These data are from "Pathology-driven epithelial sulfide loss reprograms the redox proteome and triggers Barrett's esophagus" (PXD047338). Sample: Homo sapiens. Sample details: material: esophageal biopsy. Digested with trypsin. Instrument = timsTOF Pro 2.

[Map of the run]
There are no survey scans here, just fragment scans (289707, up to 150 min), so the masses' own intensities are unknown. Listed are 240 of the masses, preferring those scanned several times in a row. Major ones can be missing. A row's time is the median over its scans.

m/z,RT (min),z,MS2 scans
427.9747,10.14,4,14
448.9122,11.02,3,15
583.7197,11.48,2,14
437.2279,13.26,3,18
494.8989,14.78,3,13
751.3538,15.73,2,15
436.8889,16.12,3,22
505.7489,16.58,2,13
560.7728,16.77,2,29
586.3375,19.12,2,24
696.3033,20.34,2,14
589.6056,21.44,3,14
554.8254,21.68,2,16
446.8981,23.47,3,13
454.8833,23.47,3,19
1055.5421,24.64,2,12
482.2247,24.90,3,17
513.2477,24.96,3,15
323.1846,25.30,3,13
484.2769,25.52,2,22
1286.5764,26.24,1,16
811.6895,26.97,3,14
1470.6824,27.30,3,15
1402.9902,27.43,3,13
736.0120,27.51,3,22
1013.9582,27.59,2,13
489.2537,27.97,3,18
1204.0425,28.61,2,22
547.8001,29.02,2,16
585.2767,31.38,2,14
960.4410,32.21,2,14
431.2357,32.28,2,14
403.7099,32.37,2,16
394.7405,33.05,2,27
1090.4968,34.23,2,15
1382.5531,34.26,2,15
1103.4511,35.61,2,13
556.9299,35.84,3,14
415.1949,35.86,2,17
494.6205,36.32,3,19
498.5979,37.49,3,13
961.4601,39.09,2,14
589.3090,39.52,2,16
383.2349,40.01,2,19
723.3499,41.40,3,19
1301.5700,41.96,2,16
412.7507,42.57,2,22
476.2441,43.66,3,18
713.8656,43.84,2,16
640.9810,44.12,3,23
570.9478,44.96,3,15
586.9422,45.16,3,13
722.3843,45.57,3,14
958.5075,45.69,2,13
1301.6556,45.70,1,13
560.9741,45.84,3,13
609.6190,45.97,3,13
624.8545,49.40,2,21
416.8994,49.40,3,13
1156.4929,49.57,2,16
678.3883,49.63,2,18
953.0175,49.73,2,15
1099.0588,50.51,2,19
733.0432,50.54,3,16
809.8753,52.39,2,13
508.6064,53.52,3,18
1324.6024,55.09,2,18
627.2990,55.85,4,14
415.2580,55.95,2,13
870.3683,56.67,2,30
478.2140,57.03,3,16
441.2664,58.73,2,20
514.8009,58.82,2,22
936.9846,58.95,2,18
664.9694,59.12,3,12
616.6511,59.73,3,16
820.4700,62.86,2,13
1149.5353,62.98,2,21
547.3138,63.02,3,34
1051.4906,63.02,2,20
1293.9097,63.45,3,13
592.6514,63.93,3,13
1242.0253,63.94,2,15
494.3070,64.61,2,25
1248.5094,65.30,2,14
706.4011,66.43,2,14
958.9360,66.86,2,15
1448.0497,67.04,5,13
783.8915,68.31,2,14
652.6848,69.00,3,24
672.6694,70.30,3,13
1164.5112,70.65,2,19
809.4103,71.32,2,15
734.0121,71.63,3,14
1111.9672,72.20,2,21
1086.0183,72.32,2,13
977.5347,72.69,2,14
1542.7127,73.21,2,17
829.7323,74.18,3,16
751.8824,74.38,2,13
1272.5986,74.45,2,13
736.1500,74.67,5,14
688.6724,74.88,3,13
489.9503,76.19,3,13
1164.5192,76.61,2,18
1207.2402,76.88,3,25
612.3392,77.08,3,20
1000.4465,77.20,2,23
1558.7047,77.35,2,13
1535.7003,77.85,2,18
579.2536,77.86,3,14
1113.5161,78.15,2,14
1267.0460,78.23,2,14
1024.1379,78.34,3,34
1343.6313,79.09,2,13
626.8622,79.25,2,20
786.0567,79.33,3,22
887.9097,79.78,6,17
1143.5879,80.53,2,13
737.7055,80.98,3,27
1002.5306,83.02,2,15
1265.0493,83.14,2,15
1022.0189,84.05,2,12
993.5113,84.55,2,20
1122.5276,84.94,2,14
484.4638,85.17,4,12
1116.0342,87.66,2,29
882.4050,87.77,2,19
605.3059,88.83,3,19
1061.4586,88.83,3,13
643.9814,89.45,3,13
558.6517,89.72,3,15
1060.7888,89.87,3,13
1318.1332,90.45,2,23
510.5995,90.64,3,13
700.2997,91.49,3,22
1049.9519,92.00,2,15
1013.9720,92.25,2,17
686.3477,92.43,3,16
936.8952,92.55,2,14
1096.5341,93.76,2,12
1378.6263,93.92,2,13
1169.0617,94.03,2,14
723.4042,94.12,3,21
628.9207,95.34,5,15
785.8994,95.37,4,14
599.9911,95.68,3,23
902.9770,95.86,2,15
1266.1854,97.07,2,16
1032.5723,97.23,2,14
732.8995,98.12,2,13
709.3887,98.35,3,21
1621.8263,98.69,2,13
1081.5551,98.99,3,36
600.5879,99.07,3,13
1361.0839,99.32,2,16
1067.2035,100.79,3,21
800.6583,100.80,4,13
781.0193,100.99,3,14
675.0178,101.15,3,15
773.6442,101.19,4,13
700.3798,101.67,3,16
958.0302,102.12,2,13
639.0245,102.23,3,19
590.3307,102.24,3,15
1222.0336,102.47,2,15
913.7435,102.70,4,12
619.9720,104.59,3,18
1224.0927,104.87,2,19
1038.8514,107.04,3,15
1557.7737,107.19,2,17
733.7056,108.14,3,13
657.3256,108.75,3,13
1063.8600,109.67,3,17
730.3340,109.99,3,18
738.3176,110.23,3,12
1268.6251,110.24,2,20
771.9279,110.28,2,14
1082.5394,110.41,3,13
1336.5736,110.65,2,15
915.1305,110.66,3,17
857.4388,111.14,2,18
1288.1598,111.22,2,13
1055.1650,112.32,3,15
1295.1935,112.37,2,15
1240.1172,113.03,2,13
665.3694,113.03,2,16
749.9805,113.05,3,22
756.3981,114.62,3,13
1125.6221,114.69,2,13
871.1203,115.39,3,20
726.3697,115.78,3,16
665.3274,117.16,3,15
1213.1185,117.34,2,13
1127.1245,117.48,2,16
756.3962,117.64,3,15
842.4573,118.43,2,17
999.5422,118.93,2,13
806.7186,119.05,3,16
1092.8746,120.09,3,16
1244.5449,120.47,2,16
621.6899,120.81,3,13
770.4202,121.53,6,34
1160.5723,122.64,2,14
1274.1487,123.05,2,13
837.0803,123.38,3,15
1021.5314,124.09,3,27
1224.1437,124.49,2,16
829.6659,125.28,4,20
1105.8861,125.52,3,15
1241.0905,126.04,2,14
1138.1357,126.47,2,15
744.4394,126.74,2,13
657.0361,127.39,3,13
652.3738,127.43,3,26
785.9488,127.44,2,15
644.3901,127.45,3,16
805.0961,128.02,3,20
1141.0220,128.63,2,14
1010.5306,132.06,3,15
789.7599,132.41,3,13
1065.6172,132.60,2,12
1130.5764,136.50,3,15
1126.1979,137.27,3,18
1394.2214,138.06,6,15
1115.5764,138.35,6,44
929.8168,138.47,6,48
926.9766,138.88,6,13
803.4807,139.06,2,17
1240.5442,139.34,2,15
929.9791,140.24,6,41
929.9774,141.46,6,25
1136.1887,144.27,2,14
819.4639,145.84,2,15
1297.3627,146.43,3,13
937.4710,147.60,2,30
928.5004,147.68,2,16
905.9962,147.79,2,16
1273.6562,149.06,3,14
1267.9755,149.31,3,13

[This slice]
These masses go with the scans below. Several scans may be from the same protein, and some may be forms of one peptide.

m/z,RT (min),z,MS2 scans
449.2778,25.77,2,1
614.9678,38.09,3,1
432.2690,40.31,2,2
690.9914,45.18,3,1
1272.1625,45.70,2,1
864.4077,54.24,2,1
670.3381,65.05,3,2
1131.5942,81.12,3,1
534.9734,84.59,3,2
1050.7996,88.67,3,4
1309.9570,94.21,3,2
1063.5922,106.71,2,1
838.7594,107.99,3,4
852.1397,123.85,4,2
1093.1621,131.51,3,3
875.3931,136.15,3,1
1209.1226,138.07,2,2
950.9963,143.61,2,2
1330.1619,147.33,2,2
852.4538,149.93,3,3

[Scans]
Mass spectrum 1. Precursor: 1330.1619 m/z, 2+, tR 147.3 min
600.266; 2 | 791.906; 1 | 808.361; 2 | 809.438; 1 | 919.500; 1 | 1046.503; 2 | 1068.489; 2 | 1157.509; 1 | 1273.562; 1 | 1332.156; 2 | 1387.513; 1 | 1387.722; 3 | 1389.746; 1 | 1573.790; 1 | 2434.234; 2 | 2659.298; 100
Leading candidate: EPPPEFEFIADPPSISAFDLDVVK
How sure: 0.60
Protein: Splicing factor 3A subunit 1 (SF3A1, Q15459), if the peptide is right
Peak identities:
b7-H2O 808.361
b9-H2O 1068.489
y13 1387.722
y15 1573.790

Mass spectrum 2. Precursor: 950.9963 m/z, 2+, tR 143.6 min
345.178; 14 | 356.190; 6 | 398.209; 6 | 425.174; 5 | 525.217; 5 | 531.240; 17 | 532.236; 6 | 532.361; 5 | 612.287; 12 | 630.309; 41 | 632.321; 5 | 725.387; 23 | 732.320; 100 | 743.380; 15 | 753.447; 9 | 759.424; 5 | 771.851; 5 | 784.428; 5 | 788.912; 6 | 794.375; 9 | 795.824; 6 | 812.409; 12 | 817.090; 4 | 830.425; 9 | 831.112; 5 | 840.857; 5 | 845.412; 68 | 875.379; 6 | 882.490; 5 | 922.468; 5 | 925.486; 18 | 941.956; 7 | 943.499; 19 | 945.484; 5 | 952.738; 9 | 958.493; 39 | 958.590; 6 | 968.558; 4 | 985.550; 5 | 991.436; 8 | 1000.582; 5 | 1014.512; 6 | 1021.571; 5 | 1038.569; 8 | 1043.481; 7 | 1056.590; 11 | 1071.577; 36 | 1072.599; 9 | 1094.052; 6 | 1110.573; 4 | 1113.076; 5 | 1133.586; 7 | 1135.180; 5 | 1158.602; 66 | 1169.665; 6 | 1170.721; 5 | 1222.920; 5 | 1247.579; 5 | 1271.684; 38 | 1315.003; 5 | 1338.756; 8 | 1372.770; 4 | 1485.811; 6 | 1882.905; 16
Leading candidate: SSVAADVISLLLN[+0.9840]GDGGVGR
How sure: 0.75
Protein: Thrombomodulin (THBD, P07204), if the peptide is right
Peak identities:
b4 345.178
b5-H2O 398.209
b6 531.240
b7-H2O 612.287
b7 630.309
b8-H2O 725.387
y8 732.320
b8 743.380
b9-H2O 812.409
b9 830.425
y9 845.412
b10-H2O 925.486
b10 943.499
y10 958.493
b11-H2O 1038.569
b11 1056.590
y11 1071.577
y12 1158.602
b12 1169.665
y13 1271.684
y15 1485.811

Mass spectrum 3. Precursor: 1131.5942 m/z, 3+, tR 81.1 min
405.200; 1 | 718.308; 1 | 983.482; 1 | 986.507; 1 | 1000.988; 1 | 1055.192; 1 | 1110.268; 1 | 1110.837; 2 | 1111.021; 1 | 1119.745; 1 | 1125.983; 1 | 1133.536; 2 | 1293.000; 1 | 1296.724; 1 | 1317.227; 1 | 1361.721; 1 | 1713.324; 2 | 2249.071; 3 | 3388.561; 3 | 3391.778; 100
Leading candidate: VM[+15.9949]QQQQQTTQQQLPQKVQAQVIQETIVPK via the M+1 peak
How sure: 0.15
Other possibilities: VM[+15.9949]QQQQ[+0.9840]QTTQQQLPQKVQAQVIQETIVPK (0.10); VM[+15.9949]QQ[+0.9840]QQQTTQQQLPQKVQAQVIQETIVPK (0.05); VM[+15.9949]Q[+0.9840]QQQQTTQQQLPQKVQAQVIQETIVPK (0.05)
Protein: Splicing factor 3A subunit 1 (SF3A1, Q15459), if the peptide is right
Peak identities (top candidate):
y23^2 1317.227

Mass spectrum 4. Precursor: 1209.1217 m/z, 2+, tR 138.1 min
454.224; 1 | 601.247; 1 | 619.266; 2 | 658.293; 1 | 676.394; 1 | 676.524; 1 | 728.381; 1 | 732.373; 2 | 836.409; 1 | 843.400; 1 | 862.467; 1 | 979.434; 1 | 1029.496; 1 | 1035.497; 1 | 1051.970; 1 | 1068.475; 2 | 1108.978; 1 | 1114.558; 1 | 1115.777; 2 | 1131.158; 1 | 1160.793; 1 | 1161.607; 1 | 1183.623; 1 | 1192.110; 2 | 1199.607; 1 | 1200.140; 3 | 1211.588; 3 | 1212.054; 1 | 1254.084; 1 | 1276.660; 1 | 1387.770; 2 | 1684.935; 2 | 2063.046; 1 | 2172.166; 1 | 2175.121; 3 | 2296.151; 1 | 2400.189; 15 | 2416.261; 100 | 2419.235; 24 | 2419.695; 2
Leading candidate: QLTEM[+15.9949]LPSILNQLGADSLTSLR via the M+1 peak
How sure: 0.40
Protein: Transcription factor BTF3 (BTF3, P20290), if the peptide is right
Peak identities:
b4-H2O 454.224
b5 619.266
y6 676.394
b6 732.373
y8 862.467
precursor-NH3^2 1200.140
y13 1387.770
y16 1684.935
y20 2175.121

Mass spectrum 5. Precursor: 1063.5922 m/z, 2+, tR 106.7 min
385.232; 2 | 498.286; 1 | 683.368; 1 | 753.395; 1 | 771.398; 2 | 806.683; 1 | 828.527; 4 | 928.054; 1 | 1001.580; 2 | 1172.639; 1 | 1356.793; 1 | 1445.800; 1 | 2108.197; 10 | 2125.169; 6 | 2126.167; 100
Leading candidate: AAELIANSLATAGDGLIELRK
How sure: 0.90
Protein: Prohibitin 1 (PHB1, P35232)
Peak identities:
b5 498.286
b7 683.368
y7 828.527
y18^2 928.054
y13 1356.793
precursor 2126.167

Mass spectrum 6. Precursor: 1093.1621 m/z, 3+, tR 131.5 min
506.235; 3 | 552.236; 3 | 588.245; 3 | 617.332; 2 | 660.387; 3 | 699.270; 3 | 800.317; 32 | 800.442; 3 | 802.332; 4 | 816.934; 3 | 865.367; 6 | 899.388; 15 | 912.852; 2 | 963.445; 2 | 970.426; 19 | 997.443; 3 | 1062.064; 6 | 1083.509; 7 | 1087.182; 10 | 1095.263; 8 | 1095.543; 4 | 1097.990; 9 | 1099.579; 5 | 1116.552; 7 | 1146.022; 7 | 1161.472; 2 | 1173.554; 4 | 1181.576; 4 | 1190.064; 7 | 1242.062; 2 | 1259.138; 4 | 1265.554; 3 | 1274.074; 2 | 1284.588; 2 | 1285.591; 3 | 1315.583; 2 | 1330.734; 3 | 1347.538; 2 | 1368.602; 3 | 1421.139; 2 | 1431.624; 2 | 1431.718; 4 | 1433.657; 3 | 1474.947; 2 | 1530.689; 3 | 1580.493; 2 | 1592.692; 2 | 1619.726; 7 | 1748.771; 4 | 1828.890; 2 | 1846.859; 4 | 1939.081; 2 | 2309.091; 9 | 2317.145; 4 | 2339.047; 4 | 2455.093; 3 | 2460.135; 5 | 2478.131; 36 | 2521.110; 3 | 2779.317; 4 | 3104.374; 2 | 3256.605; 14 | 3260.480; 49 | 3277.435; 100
Leading candidate: KMDLIDLEDETIDAEVM[+31.9898]NSLAVTM[+15.9949]DDFR
How sure: 0.40
Protein: Transitional endoplasmic reticulum ATPase (VCP, P55072), if the peptide is right
Peak identities:
y4 552.236
y5 699.270
y6 800.317
y15-NH3^2 865.367
y7 899.388
y8 970.426
b17^2 997.443
y9 1083.509
precursor-H2O^3 1087.182
b19^2 1097.990
b20-NH3^2 1146.022
b21^2 1190.064
y11 1284.588
b11-H2O 1285.591
b25^2 1421.139
b22-H2O 2460.135
b22 2478.131

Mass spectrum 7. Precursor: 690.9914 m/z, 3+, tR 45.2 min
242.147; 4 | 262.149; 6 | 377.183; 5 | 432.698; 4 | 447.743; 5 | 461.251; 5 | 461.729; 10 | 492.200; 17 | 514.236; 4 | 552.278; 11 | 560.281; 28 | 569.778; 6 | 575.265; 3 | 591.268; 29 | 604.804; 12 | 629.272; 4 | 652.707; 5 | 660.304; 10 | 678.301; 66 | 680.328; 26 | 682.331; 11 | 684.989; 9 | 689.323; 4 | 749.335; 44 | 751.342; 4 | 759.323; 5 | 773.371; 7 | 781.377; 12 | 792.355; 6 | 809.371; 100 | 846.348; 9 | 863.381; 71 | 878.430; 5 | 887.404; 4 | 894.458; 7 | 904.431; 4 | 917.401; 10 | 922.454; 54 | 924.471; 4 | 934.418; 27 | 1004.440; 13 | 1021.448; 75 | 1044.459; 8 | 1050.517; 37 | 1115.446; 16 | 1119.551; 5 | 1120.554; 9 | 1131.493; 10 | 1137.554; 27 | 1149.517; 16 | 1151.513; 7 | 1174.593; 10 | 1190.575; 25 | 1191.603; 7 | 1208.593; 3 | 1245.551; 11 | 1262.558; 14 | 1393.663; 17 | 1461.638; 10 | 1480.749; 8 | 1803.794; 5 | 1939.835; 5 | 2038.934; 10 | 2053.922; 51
Leading candidate: IHVSDQELQSANASVDDSR
How sure: 0.99
Protein: Ubiquitin-like modifier-activating enzyme 1 (UBA1, P22314)
Peak identities:
internal LQ 242.147
y2 262.149
y3 377.183
b8^2 461.729
y4 492.200
b5 552.278
b10-H2O^2 560.281
y11^2 575.265
y5 591.268
b11^2 604.804
y6-H2O 660.304
y6 678.301
b6 680.328
precursor-H2O^3 684.989
y7 749.335
y14-H2O^2 751.342
b15-H2O^2 781.377
b7-NH3 792.355
b7 809.371
y8-NH3 846.348
y8 863.381
a8 894.458
b8-H2O 904.431
y9-NH3 917.401
b8 922.454
y9 934.418
y10-NH3 1004.440
y10 1021.448
b9 1050.517
b10-H2O 1119.551
y11-H2O 1131.493
b10 1137.554
y11 1149.517
b11-H2O 1190.575
b11 1208.593
y12-NH3 1245.551
b13 1393.663
y17-NH3 1803.794
y18-H2O 1939.835

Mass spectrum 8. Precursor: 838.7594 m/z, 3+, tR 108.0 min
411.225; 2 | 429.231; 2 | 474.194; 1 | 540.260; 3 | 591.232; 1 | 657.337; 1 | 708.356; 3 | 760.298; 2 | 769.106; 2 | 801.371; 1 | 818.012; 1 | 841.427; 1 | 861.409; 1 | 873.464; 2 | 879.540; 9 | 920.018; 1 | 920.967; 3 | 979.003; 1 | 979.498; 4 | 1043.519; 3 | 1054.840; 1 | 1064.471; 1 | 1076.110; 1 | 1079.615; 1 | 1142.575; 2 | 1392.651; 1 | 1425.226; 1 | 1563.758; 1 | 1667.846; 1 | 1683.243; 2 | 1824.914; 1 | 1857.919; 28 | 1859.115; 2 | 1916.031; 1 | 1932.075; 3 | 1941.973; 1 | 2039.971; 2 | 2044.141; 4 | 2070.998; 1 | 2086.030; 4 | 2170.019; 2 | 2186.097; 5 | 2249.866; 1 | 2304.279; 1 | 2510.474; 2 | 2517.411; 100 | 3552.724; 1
Leading candidate: ETVVEVP[+15.9949]QVTWEDIGGLEDVKR
How sure: 0.25
Other possibilities: ETVVEVPQVTW[+15.9949]EDIGGLEDVKR (0.10)
Protein: Transitional endoplasmic reticulum ATPase (VCP, P55072), if the peptide is right
Peak identities (top candidate):
b4-H2O 411.225
b4 429.231
b5-H2O 540.260
b6 657.337
y8 873.464
y16-NH3^2 920.967
y17^2 979.003
b9-H2O 979.498
y18^2 1043.519
y20^2 1142.575
y16 1857.919
y18 2086.030

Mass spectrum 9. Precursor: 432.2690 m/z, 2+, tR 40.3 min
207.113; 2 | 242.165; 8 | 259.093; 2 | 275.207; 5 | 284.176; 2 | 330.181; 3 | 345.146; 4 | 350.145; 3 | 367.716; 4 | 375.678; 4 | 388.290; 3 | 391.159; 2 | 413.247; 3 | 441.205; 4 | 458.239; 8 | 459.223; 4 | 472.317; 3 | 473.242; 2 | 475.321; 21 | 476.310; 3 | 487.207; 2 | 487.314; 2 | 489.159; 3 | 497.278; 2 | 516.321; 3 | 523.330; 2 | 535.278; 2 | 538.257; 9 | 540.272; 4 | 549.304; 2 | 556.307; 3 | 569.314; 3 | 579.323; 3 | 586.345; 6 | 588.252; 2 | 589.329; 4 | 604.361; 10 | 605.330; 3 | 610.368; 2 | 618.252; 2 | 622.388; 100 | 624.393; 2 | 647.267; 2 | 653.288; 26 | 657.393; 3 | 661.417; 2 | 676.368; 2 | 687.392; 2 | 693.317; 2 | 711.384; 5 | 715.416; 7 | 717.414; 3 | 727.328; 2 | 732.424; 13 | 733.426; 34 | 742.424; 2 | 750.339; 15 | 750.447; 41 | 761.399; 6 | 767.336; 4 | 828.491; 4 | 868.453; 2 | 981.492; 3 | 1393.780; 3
Leading candidate: LQFSLKK
How sure: 0.99
Protein: Transcription factor BTF3 (BTF3, P20290)
Peak identities:
y2 275.207
y3 388.290
b4-H2O 458.239
b4-NH3 459.223
y4 475.321
b5 589.329
y5 622.388
y6-NH3 733.426
y6 750.447

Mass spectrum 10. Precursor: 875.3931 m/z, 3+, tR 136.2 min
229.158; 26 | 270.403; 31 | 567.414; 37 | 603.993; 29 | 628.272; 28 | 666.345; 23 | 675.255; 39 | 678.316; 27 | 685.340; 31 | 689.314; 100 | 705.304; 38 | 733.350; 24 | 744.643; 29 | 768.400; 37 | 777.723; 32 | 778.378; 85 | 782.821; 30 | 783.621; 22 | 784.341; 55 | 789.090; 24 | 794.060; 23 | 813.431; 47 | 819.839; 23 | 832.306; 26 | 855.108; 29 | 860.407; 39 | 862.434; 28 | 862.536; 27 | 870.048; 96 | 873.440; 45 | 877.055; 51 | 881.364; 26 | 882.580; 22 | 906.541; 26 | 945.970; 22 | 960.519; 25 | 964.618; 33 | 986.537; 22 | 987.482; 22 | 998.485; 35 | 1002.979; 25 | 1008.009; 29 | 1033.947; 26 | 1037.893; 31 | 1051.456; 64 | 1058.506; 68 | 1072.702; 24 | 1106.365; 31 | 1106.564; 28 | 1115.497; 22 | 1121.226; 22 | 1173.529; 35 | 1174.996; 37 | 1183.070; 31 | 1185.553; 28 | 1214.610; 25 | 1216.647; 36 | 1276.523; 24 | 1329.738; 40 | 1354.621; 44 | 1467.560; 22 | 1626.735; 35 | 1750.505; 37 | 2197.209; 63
Leading candidate: IYDDDFFQNLDGVANALDNVDAR, carrying an aluminium ion in place of three protons (+23.958 Da) at an undetermined site
How sure: 0.40
Protein: Ubiquitin-like modifier-activating enzyme 1 (UBA1, P22314), if the peptide is right
Peak identities:
y6 689.314
y8 873.440
y9 987.482
y12 1214.610
b12 1467.560

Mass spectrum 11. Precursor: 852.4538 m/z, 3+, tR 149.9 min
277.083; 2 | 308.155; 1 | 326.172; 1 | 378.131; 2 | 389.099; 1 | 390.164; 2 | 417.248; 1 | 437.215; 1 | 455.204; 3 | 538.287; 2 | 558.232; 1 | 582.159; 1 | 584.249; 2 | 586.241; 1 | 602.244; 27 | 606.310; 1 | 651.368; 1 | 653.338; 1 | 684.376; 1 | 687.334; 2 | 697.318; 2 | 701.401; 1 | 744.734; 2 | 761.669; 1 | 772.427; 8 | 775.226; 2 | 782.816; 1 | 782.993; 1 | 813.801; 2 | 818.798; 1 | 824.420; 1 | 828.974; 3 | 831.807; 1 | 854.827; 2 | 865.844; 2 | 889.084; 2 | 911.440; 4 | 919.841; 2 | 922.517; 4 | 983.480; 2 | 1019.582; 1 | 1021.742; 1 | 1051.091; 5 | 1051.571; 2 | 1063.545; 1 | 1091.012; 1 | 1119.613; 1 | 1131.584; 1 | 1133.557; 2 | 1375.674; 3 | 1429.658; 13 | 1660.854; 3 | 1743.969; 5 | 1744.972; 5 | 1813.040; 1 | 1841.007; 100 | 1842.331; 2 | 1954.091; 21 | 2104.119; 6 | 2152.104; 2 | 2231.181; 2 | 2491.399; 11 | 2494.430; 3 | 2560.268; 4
Leading candidate: [-17.0265]-QLTEM[+15.9949]LPSILNQLGADSLTSLRR
How sure: 0.90
Protein: Transcription factor BTF3 (BTF3, P20290)
Peak identities:
internal EM[+15.9949] 277.083
b3-H2O 308.155
b3 326.172
internal TEM[+15.9949] 378.131
internal EM[+15.9949]L 390.164
b4 455.204
y10^2 538.287
b5-H2O 584.249
b5 602.244
b6-H2O 697.318
y14^2 772.427
y15^2 828.974
y19^2 1051.091
y16 1743.969
y16 13C 1744.972
y17 1841.007
y18 1954.091

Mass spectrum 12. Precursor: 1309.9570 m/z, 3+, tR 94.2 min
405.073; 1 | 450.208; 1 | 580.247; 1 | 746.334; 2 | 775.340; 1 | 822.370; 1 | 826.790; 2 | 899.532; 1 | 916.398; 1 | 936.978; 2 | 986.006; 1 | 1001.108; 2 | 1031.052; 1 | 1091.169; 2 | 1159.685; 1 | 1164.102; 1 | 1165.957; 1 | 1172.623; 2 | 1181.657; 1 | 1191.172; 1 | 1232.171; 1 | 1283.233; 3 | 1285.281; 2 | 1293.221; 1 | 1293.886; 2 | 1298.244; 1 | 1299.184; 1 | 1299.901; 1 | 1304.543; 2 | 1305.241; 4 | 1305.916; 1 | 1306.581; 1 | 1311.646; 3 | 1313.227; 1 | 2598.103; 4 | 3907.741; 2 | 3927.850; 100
Leading candidate: KSAVSPSTFNTSIPTNAVSVVSSVDSAQASDM[+15.9949]GGESPGSR
How sure: 0.60
Protein: Lipopolysaccharide-responsive and beige-like anchor protein (LRBA, P50851), if the peptide is right
Peak identities:
y8 746.334
b19-NH3^2 936.978
b20-H2O^2 986.006
b24-NH3^2 1172.623
precursor 3927.850

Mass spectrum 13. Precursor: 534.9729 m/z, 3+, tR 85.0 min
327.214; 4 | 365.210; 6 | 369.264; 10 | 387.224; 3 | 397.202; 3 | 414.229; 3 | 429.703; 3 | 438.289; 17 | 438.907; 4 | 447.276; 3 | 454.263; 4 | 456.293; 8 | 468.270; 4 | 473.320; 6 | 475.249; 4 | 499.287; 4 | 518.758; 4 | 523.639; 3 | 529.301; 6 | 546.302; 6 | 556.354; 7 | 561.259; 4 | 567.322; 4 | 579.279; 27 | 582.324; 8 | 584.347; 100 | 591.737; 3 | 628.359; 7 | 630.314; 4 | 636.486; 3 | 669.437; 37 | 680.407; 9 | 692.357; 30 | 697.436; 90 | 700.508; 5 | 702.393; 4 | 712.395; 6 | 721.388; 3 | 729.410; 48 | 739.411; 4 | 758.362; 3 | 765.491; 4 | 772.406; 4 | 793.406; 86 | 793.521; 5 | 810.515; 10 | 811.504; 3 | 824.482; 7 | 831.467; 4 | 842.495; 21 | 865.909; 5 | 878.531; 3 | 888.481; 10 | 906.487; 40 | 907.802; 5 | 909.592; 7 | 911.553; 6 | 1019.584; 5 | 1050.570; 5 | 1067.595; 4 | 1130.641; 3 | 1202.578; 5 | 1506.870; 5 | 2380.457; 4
Leading candidate: RIVSQLLTLM[+15.9949]DGLK
How sure: 0.99
Protein: Transitional endoplasmic reticulum ATPase (VCP, P55072)
Peak identities:
y7-CH4SO^2 365.210
b3 369.264
y7^2 397.202
y4-H2O 414.229
b4-H2O 438.289
b8-H2O^2 447.276
b4 456.293
precursor-NH3^3 529.301
a5 556.354
y5-H2O 561.259
b5-NH3 567.322
y5 579.279
b5 584.347
y6-CH4SO 628.359
a6 669.437
b6-NH3 680.407
y6 692.357
b6 697.436
y7-CH4SO 729.410
y7 793.406
b7 810.515
y8-CH4SO 842.495
y8-H2O 888.481
y8 906.487
b8 911.553
y9 1019.584

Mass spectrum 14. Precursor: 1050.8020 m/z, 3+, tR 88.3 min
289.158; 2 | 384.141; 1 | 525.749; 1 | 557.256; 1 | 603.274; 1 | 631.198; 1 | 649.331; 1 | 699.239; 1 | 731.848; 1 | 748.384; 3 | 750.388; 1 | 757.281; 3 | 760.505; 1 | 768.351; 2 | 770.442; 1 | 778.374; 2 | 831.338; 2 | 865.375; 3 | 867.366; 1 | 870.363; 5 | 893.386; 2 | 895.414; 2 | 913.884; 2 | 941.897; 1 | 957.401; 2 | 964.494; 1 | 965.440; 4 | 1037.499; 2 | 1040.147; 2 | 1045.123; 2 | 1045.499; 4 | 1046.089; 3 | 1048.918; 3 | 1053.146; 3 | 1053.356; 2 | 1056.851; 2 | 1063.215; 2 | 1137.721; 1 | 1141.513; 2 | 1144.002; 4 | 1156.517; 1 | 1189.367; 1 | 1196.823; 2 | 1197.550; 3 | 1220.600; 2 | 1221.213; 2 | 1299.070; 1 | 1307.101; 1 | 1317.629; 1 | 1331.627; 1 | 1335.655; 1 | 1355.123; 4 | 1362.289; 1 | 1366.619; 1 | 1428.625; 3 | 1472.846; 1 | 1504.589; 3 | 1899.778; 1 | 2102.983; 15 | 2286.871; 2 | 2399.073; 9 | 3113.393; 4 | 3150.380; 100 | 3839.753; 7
Leading candidate: DSM[+15.9949]TVSEVTASISSPSEEDASEM[+15.9949]PEFLDK
How sure: 0.60
Protein: Lipopolysaccharide-responsive and beige-like anchor protein (LRBA, P50851), if the peptide is right
Peak identities:
y6 748.384
b8 865.375
y15^2 870.363
y7 895.414
y16^2 913.884
y17^2 957.401
precursor-NH3^3 1045.123

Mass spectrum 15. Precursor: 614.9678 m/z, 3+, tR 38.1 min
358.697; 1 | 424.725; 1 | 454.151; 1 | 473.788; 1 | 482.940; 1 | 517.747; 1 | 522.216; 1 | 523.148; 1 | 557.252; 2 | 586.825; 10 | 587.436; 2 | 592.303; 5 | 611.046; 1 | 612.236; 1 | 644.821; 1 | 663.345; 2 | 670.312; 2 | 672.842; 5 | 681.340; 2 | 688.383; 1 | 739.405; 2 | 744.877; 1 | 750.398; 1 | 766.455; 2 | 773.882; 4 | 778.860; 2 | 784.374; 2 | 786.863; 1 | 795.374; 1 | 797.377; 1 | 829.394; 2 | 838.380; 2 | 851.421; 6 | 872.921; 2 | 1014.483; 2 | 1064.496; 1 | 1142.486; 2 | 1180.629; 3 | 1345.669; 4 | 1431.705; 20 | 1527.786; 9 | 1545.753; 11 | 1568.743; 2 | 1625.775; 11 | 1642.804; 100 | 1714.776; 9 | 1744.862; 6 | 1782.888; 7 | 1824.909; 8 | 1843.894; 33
Leading candidate: KFLDTSHYSTAGSSSVR
How sure: 0.90
Protein: Exocyst complex component 4 (EXOC4, Q96A65)
Peak identities:
y6 592.303
y7 663.345
y13^2 670.312
y15^2 784.374
y9 851.421
y10 1014.483
y16 1714.776

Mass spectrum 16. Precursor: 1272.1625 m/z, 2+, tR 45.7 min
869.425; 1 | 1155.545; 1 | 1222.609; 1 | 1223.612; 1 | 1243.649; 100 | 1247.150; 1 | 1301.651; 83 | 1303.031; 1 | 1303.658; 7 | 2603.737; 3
Leading candidate: KGLFFEHDLRGQTQEEEVRPK
How sure: 0.60
Protein: Protein CASC3 (CASC3, O15234), if the peptide is right
Peak identities:
y7-NH3 869.425
b10 1243.649

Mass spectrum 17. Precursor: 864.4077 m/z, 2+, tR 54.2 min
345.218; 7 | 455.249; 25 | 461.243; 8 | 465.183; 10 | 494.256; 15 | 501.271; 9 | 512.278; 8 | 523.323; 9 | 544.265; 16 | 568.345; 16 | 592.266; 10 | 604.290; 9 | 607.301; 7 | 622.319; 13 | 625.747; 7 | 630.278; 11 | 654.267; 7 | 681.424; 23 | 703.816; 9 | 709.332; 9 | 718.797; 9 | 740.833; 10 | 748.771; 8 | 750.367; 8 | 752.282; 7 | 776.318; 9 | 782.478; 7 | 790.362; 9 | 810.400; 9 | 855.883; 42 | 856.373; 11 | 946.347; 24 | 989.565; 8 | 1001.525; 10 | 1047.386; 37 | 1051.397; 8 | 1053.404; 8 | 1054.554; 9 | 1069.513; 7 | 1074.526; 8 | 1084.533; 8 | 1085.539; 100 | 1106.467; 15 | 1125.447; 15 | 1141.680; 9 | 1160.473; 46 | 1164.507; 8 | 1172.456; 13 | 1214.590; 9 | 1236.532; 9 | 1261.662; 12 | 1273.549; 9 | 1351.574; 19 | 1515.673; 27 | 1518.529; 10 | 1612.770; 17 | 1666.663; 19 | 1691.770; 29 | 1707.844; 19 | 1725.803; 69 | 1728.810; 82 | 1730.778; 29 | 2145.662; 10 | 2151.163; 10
Leading candidate: VINQILTEM[+31.9898]DGM[+15.9949]STK
How sure: 0.40
Protein: Transitional endoplasmic reticulum ATPase (VCP, P55072), if the peptide is right
Peak identities:
b5 568.345
y6 654.267
b6 681.424
b7 782.478
precursor-NH3^2 855.883
y8 946.347
y9 1047.386
b9 1074.526
y10 1160.473
y11 1273.549
y13 1515.673

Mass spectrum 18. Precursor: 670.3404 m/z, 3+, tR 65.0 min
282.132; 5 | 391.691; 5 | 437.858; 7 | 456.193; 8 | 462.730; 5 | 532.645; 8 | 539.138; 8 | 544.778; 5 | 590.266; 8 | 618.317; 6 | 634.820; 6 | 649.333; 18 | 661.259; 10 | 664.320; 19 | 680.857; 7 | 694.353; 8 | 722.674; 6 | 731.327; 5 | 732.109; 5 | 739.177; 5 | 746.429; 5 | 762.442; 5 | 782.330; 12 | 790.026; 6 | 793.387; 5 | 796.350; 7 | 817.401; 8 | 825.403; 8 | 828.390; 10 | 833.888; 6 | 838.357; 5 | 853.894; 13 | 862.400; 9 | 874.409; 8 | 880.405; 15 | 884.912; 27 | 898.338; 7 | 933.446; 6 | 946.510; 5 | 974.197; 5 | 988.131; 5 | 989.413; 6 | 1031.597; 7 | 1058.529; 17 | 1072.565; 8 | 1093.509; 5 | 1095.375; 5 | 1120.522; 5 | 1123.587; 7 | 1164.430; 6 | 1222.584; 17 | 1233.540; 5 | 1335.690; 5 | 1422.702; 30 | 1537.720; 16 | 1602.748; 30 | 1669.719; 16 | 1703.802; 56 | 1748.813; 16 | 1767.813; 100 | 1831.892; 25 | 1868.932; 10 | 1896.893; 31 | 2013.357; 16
Leading candidate: LKTEDSLM[+15.9949]PEEEFLRR
How sure: 0.90
Protein: Splicing factor 3A subunit 1 (SF3A1, Q15459)
Peak identities:
y13^2 833.888
y8-NH3 1058.529
y9 1222.584
y11 1422.702
y12 1537.720
y14 1767.813

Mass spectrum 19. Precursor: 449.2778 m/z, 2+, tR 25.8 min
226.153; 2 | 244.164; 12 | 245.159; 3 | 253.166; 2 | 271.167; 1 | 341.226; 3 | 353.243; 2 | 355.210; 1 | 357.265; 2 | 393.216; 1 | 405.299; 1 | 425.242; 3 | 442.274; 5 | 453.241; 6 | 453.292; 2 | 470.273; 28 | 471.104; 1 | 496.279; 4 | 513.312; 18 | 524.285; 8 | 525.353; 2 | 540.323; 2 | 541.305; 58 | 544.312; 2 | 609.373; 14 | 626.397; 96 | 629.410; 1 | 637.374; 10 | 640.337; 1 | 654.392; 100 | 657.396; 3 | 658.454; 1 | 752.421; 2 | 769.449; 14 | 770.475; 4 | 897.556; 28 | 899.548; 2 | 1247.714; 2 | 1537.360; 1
Leading candidate: RLAEALPK
How sure: 0.95
Protein: Transcription factor BTF3 (BTF3, P20290)
Peak identities:
y2-H2O 226.153
y2 244.164
b2-NH3 253.166
b3 341.226
a4 442.274
b4-NH3 453.241
b4 470.273
a5 513.312
b5-NH3 524.285
b5 541.305
a6 626.397
b6-NH3 637.374
b6 654.392

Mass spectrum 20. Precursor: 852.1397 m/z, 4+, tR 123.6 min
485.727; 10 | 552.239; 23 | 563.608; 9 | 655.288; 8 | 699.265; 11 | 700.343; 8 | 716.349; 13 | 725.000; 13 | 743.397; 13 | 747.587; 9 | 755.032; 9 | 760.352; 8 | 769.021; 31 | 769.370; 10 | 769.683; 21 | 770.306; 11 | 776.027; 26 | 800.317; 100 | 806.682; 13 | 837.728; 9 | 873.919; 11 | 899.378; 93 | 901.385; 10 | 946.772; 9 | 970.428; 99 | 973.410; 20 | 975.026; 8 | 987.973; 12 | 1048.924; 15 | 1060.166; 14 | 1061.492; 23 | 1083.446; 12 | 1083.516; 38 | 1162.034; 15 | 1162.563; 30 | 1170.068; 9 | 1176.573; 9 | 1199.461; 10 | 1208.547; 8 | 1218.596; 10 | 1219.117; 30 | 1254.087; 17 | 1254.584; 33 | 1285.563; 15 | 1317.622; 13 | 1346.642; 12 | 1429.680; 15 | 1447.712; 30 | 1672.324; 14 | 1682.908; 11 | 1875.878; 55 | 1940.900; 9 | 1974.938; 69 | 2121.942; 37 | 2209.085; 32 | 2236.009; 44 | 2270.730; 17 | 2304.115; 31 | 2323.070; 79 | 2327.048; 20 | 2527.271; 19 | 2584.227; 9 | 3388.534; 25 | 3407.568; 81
Leading candidate: KKMDLIDLEDETIDAEVM[+31.9898]NSLAVTM[+15.9949]DDFR
How sure: 0.35
Protein: Transitional endoplasmic reticulum ATPase (VCP, P55072), if the peptide is right
Peak identities:
y8^2 485.727
y4 552.239
y5 699.265
b12^2 716.349
y6 800.317
y7 899.378
y8 970.428
b18^2 1061.492
y9 1083.516
b20^2 1162.034
b21^2 1218.596
b22^2 1254.087
b22^2 13C 1254.584
b18 2121.942
b19 2236.009
b20 2323.070

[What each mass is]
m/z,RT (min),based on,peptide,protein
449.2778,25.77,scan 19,RLAEALPK,BTF3
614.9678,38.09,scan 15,KFLDTSHYSTAGSSSVR,EXOC4
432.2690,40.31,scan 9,LQFSLKK,BTF3
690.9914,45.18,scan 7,IHVSDQELQSANASVDDSR,UBA1
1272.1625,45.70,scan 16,KGLFFEHDLRGQTQEEEVRPK (uncertain),"CASC3, if the peptide is right"
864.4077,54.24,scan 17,VINQILTEM[+31.9898]DGM[+15.9949]STK (only a guess),"VCP, if the peptide is right"
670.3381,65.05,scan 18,LKTEDSLM[+15.9949]PEEEFLRR,SF3A1
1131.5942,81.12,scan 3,VM[+15.9949]QQQQQTTQQQLPQKVQAQVIQETIVPK via the M+1 peak (only a guess),"SF3A1, if the peptide is right"
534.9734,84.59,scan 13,RIVSQLLTLM[+15.9949]DGLK,VCP
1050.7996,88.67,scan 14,DSM[+15.9949]TVSEVTASISSPSEEDASEM[+15.9949]PEFLDK (uncertain),"LRBA, if the peptide is right"
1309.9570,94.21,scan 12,KSAVSPSTFNTSIPTNAVSVVSSVDSAQASDM[+15.9949]GGESPGSR (uncertain),"LRBA, if the peptide is right"
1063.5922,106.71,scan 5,AAELIANSLATAGDGLIELRK,PHB1
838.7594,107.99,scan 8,ETVVEVP[+15.9949]QVTWEDIGGLEDVKR (only a guess),"VCP, if the peptide is right"
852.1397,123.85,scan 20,KKMDLIDLEDETIDAEVM[+31.9898]NSLAVTM[+15.9949]DDFR (only a guess),"VCP, if the peptide is right"
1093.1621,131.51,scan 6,KMDLIDLEDETIDAEVM[+31.9898]NSLAVTM[+15.9949]DDFR (only a guess),"VCP, if the peptide is right"
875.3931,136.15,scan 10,"IYDDDFFQNLDGVANALDNVDAR and an aluminium ion in place of three protons (+23.958 Da), position not fixed by the fragments (only a guess)","UBA1, if the peptide is right"
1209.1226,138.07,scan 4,QLTEM[+15.9949]LPSILNQLGADSLTSLR via the M+1 peak (only a guess),"BTF3, if the peptide is right"
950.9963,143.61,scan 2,SSVAADVISLLLN[+0.9840]GDGGVGR (uncertain),"THBD, if the peptide is right"
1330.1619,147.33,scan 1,EPPPEFEFIADPPSISAFDLDVVK (uncertain),"SF3A1, if the peptide is right"
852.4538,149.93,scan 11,[-17.0265]-QLTEM[+15.9949]LPSILNQLGADSLTSLRR,BTF3

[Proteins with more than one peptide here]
- Scans 9, 11 and 19: 3 peptides of Transcription factor BTF3 (BTF3, P20290). These scans cover residues 88-94 and 142-171 of its 206 residues. Scan 4 may belong here too.